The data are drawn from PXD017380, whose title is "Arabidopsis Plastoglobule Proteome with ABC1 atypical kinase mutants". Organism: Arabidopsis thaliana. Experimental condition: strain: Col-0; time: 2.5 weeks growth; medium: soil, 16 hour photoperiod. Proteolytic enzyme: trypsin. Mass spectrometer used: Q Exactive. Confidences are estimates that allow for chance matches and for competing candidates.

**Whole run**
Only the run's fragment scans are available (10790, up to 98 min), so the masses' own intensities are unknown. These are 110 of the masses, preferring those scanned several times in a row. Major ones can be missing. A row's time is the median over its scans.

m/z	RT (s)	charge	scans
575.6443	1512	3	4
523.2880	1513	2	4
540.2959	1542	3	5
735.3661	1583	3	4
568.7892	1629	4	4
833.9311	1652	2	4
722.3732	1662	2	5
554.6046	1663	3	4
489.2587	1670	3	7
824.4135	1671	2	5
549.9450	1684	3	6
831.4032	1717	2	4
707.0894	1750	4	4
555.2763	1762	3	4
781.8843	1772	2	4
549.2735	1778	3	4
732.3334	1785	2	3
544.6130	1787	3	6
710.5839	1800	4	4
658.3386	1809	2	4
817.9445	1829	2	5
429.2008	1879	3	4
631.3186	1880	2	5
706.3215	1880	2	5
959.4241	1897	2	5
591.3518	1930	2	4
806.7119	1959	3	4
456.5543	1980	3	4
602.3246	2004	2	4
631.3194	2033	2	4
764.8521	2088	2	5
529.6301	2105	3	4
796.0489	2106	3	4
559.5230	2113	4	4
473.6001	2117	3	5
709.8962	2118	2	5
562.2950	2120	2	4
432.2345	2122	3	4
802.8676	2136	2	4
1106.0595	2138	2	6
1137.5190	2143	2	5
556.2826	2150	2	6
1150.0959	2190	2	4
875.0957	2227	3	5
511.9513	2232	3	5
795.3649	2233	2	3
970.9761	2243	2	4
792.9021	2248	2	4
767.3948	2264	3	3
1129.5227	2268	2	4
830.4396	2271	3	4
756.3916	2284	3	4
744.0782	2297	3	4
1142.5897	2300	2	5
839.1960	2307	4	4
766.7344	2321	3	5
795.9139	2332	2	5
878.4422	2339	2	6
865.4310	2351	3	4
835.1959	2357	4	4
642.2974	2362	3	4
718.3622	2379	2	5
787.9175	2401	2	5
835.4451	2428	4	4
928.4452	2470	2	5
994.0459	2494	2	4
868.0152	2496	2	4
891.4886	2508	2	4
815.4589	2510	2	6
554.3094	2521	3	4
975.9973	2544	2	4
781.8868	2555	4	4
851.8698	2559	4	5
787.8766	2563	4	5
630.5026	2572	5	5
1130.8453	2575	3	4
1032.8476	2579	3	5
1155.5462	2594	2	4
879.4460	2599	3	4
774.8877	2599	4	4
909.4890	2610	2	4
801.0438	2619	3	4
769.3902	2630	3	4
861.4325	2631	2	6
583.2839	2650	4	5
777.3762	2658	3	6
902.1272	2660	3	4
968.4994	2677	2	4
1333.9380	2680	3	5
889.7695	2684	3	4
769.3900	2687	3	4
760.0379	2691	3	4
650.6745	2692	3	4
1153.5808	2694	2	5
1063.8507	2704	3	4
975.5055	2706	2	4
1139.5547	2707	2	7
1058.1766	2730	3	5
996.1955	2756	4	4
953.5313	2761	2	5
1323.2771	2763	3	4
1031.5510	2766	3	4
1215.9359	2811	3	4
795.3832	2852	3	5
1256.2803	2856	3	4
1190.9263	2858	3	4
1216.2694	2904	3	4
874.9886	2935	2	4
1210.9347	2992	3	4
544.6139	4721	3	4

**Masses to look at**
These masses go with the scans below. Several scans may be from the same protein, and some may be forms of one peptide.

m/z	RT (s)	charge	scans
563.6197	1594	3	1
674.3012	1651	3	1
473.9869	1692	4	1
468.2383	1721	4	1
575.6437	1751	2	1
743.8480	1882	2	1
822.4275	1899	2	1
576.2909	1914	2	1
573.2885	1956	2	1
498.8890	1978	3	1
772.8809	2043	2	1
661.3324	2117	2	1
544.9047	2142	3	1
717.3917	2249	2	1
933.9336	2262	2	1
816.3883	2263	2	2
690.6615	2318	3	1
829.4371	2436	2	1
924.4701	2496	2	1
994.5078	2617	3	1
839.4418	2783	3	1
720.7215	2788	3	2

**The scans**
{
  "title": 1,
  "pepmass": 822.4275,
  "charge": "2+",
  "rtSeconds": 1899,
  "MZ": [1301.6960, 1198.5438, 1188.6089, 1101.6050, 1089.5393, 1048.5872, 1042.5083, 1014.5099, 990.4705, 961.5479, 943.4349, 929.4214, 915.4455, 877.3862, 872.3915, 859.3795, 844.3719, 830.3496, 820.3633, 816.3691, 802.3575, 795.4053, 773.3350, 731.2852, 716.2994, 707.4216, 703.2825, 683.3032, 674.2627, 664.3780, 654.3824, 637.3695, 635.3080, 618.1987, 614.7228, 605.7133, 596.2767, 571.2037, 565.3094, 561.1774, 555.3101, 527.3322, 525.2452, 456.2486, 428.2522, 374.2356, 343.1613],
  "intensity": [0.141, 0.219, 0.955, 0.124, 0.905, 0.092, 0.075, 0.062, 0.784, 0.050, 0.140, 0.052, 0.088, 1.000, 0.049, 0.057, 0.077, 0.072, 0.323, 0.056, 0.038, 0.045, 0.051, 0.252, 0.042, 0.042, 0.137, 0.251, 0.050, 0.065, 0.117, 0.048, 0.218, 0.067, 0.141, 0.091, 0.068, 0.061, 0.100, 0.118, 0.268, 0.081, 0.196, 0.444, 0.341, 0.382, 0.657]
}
Candidate sequences: none found

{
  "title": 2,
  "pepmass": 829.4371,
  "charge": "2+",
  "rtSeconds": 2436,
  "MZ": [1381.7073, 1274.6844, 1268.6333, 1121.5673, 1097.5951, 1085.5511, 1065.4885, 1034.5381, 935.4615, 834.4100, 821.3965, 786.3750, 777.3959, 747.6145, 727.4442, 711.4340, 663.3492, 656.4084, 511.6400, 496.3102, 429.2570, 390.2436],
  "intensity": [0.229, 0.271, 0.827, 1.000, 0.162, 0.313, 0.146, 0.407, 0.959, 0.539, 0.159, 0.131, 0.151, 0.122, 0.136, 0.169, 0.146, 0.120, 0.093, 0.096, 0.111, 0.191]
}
Candidate sequences: {"LYLFSVTGNGLQW[Dioxidation]K": 0.85}
Peaks accounted for: 663.3492 y(5), 777.3959 y(6), 834.4100 y(7), 935.4615 y(8), 1034.5381 y(9), 1121.5673 y(10), 1268.6333 y(11), 1381.7073 y(12), 390.2436 b(3)

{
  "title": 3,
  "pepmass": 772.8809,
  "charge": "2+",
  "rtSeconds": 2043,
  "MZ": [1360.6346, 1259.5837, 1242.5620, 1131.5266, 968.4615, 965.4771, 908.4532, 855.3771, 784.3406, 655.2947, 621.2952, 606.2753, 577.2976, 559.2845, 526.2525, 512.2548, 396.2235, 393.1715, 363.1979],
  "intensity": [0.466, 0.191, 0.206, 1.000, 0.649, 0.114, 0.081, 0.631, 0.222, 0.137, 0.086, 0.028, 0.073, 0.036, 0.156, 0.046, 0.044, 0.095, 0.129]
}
Candidate sequences: {"AITQYLAEEYSEK": 0.99}
Peaks accounted for: 526.2525 y(4), 655.2947 y(5), 784.3406 y(6), 855.3771 y(7), 968.4615 y(8), 1131.5266 y(9), 1259.5837 y(10), 1360.6346 y(11), 577.2976 b(5), 1242.5620 y(10)-NH3, 621.2952 y(10)-H2O^2, 396.2235 b(4)-H2O, 559.2845 b(5)-H2O

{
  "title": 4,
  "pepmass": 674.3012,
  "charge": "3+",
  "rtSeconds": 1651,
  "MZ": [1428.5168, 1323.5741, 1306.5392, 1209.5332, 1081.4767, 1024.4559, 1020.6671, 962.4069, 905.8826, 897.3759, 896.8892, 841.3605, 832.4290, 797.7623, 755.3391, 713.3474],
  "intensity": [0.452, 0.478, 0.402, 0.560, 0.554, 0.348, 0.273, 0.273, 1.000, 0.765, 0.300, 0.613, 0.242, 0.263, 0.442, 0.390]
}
Candidate sequences: {"PIEGDWNGAGC[+71.0371]HTNYSTK": 0.90}
Peaks accounted for: 713.3474 y(6), 1024.4559 y(8), 1081.4767 y(9), 1209.5332 y(11), 1323.5741 y(12), 755.3391 y(13)^2, 841.3605 y(15)^2, 905.8826 y(16)^2, 962.4069 y(17)^2, 1306.5392 y(12)-NH3, 897.3759 y(16)-NH3^2

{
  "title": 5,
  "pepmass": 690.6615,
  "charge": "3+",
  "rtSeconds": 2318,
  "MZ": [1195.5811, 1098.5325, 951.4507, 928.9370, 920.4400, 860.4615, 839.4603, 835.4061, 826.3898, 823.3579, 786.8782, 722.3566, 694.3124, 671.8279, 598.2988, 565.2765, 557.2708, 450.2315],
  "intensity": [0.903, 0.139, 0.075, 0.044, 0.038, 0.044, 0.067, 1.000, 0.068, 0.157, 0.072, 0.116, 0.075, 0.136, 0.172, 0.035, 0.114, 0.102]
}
Candidate sequences: {"VDWPETFPFKEEDFQR": 0.99}
Peaks accounted for: 565.2765 y(4), 694.3124 y(5), 823.3579 y(6), 951.4507 y(7), 1098.5325 y(8), 1195.5811 y(9), 598.2988 y(9)^2, 671.8279 y(10)^2, 722.3566 y(11)^2, 786.8782 y(12)^2, 835.4061 y(13)^2, 557.2708 y(13)^3, 826.3898 y(13)-H2O^2

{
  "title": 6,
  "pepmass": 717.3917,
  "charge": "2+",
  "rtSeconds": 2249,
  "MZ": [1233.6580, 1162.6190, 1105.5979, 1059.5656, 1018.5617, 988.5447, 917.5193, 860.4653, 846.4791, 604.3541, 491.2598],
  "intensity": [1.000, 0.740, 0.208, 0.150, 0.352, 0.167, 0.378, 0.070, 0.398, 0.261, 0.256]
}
Candidate sequences: {"SIAGSTAEILC[+71.0371]GLK": 0.90}
Peaks accounted for: 604.3541 y(5), 846.4791 y(7), 917.5193 y(8), 1018.5617 y(9), 1105.5979 y(10), 1162.6190 y(11), 1233.6580 y(12)

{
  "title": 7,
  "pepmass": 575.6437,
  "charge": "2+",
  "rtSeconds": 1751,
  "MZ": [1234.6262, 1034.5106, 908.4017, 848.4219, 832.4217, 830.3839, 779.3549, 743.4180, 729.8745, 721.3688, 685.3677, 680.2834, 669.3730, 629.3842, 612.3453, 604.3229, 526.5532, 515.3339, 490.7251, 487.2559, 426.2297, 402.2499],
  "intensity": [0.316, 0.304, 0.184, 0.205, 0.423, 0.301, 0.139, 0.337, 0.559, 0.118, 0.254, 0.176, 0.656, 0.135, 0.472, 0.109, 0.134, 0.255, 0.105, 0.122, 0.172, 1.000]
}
Candidate sequences: not identified

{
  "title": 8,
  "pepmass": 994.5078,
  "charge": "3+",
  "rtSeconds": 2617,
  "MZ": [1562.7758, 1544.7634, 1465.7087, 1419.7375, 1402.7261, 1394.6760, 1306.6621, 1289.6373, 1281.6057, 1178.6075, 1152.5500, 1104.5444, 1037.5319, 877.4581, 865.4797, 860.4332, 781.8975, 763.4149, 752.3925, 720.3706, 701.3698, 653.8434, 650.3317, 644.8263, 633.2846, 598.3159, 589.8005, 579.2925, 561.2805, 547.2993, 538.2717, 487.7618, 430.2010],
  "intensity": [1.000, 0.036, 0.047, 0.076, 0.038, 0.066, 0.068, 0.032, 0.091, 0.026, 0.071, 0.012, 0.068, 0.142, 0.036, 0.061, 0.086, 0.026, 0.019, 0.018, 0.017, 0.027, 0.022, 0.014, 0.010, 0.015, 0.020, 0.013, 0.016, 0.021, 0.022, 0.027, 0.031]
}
Candidate sequences: {"QEAHLALNPFGQIPALEDGDLTLFESR": 0.99}
Peaks accounted for: 538.2717 y(4), 752.3925 y(6), 865.4797 y(7), 1037.5319 y(9), 1152.5500 y(10), 1281.6057 y(11), 1394.6760 y(12), 1465.7087 y(13), 1562.7758 y(14), 781.8975 y(14)^2, 579.2925 b(5), 650.3317 b(6), 763.4149 b(7), 877.4581 b(8), 487.7618 b(9)^2, 561.2805 b(10)^2, 1178.6075 b(11), 589.8005 b(11)^2, 1306.6621 b(12), 653.8434 b(12)^2, 1419.7375 b(13), 1544.7634 y(14)-H2O, 860.4332 b(8)-NH3, 1104.5444 b(10)-NH3, 1289.6373 b(12)-NH3, 644.8263 b(12)-H2O^2, 1402.7261 b(13)-NH3, 701.3698 b(13)-H2O^2

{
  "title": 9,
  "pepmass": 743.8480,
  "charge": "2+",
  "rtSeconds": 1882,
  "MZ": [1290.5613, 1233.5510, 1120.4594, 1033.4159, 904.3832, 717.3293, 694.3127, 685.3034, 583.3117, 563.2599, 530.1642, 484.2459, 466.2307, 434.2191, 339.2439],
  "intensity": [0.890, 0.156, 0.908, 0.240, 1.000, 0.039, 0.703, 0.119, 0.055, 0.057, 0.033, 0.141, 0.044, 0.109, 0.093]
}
Candidate sequences: {"VPGLSEPDEEGW[Oxidation]R": 0.70}
Peaks accounted for: 434.2191 y(3), 563.2599 y(4), 904.3832 y(7), 1120.4594 y(9), 1233.5510 y(10), 1290.5613 y(11), 694.3127 y(12)^2, 583.3117 b(6), 685.3034 y(12)-H2O^2, 484.2459 internal-PGLSE

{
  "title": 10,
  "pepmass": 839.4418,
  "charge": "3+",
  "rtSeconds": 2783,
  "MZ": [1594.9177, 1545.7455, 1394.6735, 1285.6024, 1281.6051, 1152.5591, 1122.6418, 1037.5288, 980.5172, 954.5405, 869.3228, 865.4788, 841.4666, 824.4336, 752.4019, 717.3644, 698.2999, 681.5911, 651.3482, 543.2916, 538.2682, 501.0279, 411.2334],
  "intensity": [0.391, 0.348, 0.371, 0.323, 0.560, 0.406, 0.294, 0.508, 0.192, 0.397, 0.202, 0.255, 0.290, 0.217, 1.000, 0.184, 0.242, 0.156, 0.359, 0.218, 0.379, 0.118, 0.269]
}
Relative to scan 8, this peptide measures about 465.20 Da lighter. The peaks in common include that scan's y(4), y(6), y(7), y(9), y(10), y(11) and y(12). Shifted by that mass: that scan's b(12) to 841.4666 (b(8) here), b(13) to 954.5405 (b(9) here).
Candidate sequences: {"LALNPFGQIPALEDGDLTLFESR": 0.99}
Peaks accounted for: 538.2682 y(4), 651.3482 y(5), 752.4019 y(6), 865.4788 y(7), 980.5172 y(8), 1037.5288 y(9), 1152.5591 y(10), 1281.6051 y(11), 1394.6735 y(12), 841.4666 b(8), 954.5405 b(9), 1122.6418 b(11), 1545.7455 y(14)-NH3, 824.4336 b(8)-NH3

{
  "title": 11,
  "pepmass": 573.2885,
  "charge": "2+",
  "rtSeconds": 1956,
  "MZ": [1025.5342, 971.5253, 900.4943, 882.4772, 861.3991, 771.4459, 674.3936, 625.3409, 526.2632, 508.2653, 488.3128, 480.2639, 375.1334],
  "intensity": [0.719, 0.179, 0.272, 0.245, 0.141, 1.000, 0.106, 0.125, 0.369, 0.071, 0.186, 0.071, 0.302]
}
Candidate sequences: {"C[+71.0371]AEPWIEVK": 0.90}
Peaks accounted for: 488.3128 y(4), 674.3936 y(5), 771.4459 y(6), 900.4943 y(7), 971.5253 y(8), 375.1334 b(3), 882.4772 y(7)-H2O, 625.3409 internal-PWIEV

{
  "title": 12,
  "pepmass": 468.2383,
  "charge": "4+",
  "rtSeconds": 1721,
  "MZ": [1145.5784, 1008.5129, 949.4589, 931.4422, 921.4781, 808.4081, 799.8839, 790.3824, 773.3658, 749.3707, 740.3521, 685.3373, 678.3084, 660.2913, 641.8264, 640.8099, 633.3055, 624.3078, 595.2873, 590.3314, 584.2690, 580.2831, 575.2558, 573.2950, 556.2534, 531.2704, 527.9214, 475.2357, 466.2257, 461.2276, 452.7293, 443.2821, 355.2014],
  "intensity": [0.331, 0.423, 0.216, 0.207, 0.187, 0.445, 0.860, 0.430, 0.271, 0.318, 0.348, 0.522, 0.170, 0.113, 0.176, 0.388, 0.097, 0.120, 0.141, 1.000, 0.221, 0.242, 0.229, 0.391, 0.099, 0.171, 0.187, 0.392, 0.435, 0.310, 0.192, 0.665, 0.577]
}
Candidate sequences: {"LGTTQSHHSLW[Dioxidation]FAQPK": 0.90}
Peaks accounted for: 590.3314 y(5), 808.4081 y(6), 921.4781 y(7), 1008.5129 y(8), 1145.5784 y(9), 573.2950 y(9)^2, 641.8264 y(10)^2, 685.3373 y(11)^2, 749.3707 y(12)^2, 799.8839 y(13)^2, 949.4589 b(9), 475.2357 b(9)^2, 640.8099 b(11)^2, 452.7293 y(7)-NH3^2, 633.3055 y(10)-NH3^2, 740.3521 y(12)-H2O^2, 355.2014 b(4)-H2O, 931.4422 b(9)-H2O, 466.2257 b(9)-H2O^2, 556.2534 internal-HSLW[Dioxidation]

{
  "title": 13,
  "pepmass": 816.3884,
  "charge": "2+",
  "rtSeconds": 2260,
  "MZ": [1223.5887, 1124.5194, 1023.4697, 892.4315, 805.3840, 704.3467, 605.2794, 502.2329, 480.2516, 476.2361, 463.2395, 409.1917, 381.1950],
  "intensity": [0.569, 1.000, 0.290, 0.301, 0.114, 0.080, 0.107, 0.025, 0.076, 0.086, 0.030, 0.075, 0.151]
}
Candidate sequences: {"GFGFVTMSTVEEAEK": 0.99}
Peaks accounted for: 476.2361 y(4), 605.2794 y(5), 704.3467 y(6), 892.4315 y(8), 1023.4697 y(9), 1124.5194 y(10), 1223.5887 y(11), 409.1917 b(4), 381.1950 a(4)

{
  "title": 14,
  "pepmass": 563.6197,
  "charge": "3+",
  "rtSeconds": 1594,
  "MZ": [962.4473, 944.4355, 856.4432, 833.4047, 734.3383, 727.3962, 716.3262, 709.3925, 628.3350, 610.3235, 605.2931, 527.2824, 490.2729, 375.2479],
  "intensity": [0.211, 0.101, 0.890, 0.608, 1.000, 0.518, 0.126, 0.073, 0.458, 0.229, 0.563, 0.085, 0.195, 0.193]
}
Candidate sequences: {"KPETATVEVEDDSIR": 0.90}
Peaks accounted for: 490.2729 y(4), 605.2931 y(5), 734.3383 y(6), 833.4047 y(7), 962.4473 y(8), 527.2824 b(5), 628.3350 b(6), 727.3962 b(7), 856.4432 b(8), 716.3262 y(6)-H2O, 944.4355 y(8)-H2O, 610.3235 b(6)-H2O, 709.3925 b(7)-H2O

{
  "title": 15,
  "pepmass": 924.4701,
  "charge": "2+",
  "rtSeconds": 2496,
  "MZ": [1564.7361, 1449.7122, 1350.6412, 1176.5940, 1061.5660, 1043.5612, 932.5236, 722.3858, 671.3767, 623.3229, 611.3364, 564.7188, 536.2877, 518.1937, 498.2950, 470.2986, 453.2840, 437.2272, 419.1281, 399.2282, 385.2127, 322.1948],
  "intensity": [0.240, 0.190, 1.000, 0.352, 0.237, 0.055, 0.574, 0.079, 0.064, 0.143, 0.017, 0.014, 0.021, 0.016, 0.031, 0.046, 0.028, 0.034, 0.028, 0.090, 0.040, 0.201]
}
Candidate sequences: {"GILDVC[+71.0371]DEPLVSVDFR": 0.90}
Peaks accounted for: 536.2877 y(4), 623.3229 y(5), 722.3858 y(6), 932.5236 y(8), 1061.5660 y(9), 1176.5940 y(10), 1350.6412 y(11), 1449.7122 y(12), 1564.7361 y(13), 399.2282 b(4), 498.2950 b(5), 1043.5612 y(9)-H2O, 470.2986 a(5), 419.1281 internal-C[+71.0371]DE, 518.1937 internal-VC[+71.0371]DE

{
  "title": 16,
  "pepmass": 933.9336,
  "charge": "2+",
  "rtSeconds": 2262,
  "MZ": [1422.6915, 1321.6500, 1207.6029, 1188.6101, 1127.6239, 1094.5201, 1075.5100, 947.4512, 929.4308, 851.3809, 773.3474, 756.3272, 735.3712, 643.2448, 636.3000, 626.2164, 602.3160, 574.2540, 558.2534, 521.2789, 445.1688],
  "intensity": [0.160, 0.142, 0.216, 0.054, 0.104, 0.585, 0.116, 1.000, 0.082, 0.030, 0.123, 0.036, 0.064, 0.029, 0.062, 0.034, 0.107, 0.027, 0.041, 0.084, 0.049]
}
Candidate sequences: {"SQNDTNLFPDVDSTWK": 0.99}
Peaks accounted for: 521.2789 y(4), 636.3000 y(5), 735.3712 y(6), 947.4512 y(8), 1094.5201 y(9), 1207.6029 y(10), 1321.6500 y(11), 1422.6915 y(12), 445.1688 b(4), 773.3474 b(7), 929.4308 y(8)-H2O, 756.3272 b(7)-NH3

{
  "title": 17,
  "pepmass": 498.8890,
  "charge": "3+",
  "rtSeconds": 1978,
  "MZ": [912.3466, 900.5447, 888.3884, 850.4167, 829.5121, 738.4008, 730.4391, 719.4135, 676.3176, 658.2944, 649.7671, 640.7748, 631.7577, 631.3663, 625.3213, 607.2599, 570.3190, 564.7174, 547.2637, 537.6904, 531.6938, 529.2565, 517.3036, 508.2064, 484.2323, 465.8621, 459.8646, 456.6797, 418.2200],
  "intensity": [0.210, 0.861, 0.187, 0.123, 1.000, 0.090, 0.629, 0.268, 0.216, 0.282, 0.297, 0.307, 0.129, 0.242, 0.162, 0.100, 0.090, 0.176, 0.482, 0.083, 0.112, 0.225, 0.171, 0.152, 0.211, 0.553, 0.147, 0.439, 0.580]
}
Candidate sequences: {"VPGLSEPDEEGWR with an aluminium ion in place of three protons (+23.958 Da) (unlocalised)": 0.90}
Peaks accounted for: 418.2200 y(3), 547.2637 y(4), 676.3176 y(5), 888.3884 y(7), 564.7174 y(9)^2, 649.7671 y(11)^2, 465.8621 y(12)^3, 607.2599 b(6), 529.2565 y(4)-H2O, 658.2944 y(5)-H2O

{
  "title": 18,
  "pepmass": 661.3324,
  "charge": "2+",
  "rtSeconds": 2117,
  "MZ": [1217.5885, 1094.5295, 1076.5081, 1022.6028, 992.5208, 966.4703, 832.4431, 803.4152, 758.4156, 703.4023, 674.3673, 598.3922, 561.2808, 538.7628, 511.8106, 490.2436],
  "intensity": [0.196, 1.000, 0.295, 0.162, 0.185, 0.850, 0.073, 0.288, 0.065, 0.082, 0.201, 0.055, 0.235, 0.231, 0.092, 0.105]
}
Candidate sequences: {"NIQYELAWER": 0.99}
Peaks accounted for: 490.2436 y(3), 561.2808 y(4), 674.3673 y(5), 803.4152 y(6), 966.4703 y(7), 1094.5295 y(8), 1076.5081 y(8)-H2O, 538.7628 y(8)-H2O^2

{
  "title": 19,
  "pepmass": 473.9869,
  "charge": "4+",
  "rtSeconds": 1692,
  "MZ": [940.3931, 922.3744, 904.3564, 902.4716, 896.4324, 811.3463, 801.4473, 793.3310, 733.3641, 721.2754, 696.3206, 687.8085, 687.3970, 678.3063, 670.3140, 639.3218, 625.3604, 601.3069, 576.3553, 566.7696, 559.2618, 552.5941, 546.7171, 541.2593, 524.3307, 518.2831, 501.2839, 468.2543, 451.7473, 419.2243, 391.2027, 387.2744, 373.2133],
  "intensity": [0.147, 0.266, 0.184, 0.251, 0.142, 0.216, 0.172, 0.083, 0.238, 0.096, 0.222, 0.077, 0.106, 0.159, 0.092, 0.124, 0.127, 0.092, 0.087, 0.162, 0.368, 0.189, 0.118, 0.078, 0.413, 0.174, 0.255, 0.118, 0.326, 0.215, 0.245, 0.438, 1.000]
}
Candidate sequences: {"LTNKPNATIEDLGEPEK with an aluminium ion in place of three protons (+23.958 Da) (unlocalised)": 0.40}
Peaks accounted for: 373.2133 y(3), 811.3463 y(7), 940.3931 y(8), 670.3140 y(12)^2, 541.2593 y(5)-H2O, 793.3310 y(7)-H2O, 922.3744 y(8)-H2O

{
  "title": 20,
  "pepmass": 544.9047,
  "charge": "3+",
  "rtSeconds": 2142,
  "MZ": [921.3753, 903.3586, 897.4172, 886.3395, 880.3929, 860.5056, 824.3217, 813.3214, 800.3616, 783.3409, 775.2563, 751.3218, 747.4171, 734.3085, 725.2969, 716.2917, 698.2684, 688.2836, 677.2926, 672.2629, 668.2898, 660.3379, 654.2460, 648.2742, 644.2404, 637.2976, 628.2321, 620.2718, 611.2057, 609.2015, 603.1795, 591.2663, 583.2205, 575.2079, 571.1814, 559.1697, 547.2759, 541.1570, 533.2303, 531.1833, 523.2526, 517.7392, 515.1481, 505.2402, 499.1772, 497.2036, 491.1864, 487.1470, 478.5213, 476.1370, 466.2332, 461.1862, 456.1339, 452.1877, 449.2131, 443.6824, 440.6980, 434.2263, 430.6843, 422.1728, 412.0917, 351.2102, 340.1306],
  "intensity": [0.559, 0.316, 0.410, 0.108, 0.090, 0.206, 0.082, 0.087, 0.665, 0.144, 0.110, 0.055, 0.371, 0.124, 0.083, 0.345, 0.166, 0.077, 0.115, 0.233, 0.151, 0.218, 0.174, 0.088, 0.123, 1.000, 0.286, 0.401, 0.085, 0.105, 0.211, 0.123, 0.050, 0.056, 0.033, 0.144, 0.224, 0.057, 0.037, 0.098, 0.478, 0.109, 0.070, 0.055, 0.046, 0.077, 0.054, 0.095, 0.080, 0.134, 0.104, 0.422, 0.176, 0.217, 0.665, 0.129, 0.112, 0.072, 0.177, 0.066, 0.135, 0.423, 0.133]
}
Candidate sequences: unknown

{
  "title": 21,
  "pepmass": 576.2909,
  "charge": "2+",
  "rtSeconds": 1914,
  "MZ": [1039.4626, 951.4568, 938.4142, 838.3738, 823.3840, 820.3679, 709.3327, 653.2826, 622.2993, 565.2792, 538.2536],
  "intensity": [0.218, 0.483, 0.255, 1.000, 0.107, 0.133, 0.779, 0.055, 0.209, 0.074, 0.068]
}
Candidate sequences: {"SLIESGFGADR": 0.99}
Peaks accounted for: 565.2792 y(5), 622.2993 y(6), 709.3327 y(7), 838.3738 y(8), 951.4568 y(9), 820.3679 y(8)-H2O

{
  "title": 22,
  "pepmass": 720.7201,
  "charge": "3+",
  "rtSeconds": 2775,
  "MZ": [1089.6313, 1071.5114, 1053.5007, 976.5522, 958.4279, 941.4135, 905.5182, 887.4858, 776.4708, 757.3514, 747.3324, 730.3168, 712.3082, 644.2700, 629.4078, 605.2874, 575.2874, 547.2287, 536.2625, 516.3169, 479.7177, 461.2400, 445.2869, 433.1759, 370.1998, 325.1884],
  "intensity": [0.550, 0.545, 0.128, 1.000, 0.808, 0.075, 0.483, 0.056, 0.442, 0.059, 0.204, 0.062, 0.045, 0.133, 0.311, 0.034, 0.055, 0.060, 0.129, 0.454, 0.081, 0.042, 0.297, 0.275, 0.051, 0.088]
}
Candidate sequences: {"ISNPYGDPNILAEFIAGQLK": 0.90}
Peaks accounted for: 445.2869 y(4), 516.3169 y(5), 629.4078 y(6), 776.4708 y(7), 905.5182 y(8), 976.5522 y(9), 1089.6313 y(10), 575.2874 b(5), 747.3324 b(7), 958.4279 b(9), 1071.5114 b(10), 887.4858 y(8)-H2O, 730.3168 b(7)-NH3, 941.4135 b(9)-NH3, 1053.5007 b(10)-H2O, 325.1884 internal-PNI, 433.1759 internal-PYGD, 461.2400 internal-LAEF, 644.2700 internal-PYGDPN

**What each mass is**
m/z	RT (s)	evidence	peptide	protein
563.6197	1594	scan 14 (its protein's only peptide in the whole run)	KPETATVEVEDDSIR	hypothetical protein (A0A7G2EPN7) (rests on one peptide)
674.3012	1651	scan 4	PIEGDWNGAGC[+71.0371]HTNYSTK	GLN2
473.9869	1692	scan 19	LTNKPNATIEDLGEPEK, carrying an aluminium ion in place of three protons (+23.958 Da) at an undetermined site (only a guess)	PPD6, if the peptide is right
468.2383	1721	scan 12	LGTTQSHHSLW[Dioxidation]FAQPK	rps3
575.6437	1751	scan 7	unknown	-
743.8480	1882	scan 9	VPGLSEPDEEGW[Oxidation]R (uncertain)	PPD4, if the peptide is right
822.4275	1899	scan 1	unknown	-
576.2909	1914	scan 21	SLIESGFGADR	FNRL
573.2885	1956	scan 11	C[+71.0371]AEPWIEVK	PPD6
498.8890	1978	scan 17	VPGLSEPDEEGWR and an aluminium ion in place of three protons (+23.958 Da), position not fixed by the fragments	PPD4
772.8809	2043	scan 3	AITQYLAEEYSEK	GSTF8
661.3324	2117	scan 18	NIQYELAWER	RPS1
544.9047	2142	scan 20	unknown	-
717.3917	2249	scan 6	SIAGSTAEILC[+71.0371]GLK	FNRL
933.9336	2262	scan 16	SQNDTNLFPDVDSTWK	CBSX2
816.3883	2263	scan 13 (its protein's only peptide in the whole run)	GFGFVTMSTVEEAEK	CP31B (rests on one peptide)
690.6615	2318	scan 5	VDWPETFPFKEEDFQR	Methyltransferase type 11 domain-containing protein (A0A178UTX2)
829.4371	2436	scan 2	LYLFSVTGNGLQW[Dioxidation]K	PPD4
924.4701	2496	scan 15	GILDVC[+71.0371]DEPLVSVDFR	GAPA1 (or a close relative)
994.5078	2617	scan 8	QEAHLALNPFGQIPALEDGDLTLFESR	GSTF8
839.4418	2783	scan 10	LALNPFGQIPALEDGDLTLFESR	GSTF8
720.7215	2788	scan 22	ISNPYGDPNILAEFIAGQLK	rps3

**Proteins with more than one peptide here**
- Scans 2 and 17: 2 peptides of PsbP domain-containing protein 4, chloroplastic (PPD4, O49292). These scans cover residues 82-94 and 231-244 of its 260 residues. Scan 9 may belong here too.
- Scans 3, 8 and 10: 3 peptides of Glutathione S-transferase F8, chloroplastic (GSTF8, Q96266). These scans cover residues 91-130 of its 263 residues.
- Scans 6 and 21: 2 peptides of F9L1.8 protein (FNRL, Q9XI55). These scans cover residues 131-144 and 187-197 of its 295 residues.
- Scans 12 and 22: 2 peptides of Small ribosomal subunit protein uS3c (rps3, P56798). These scans cover residues 12-27 and 117-136 of its 218 residues.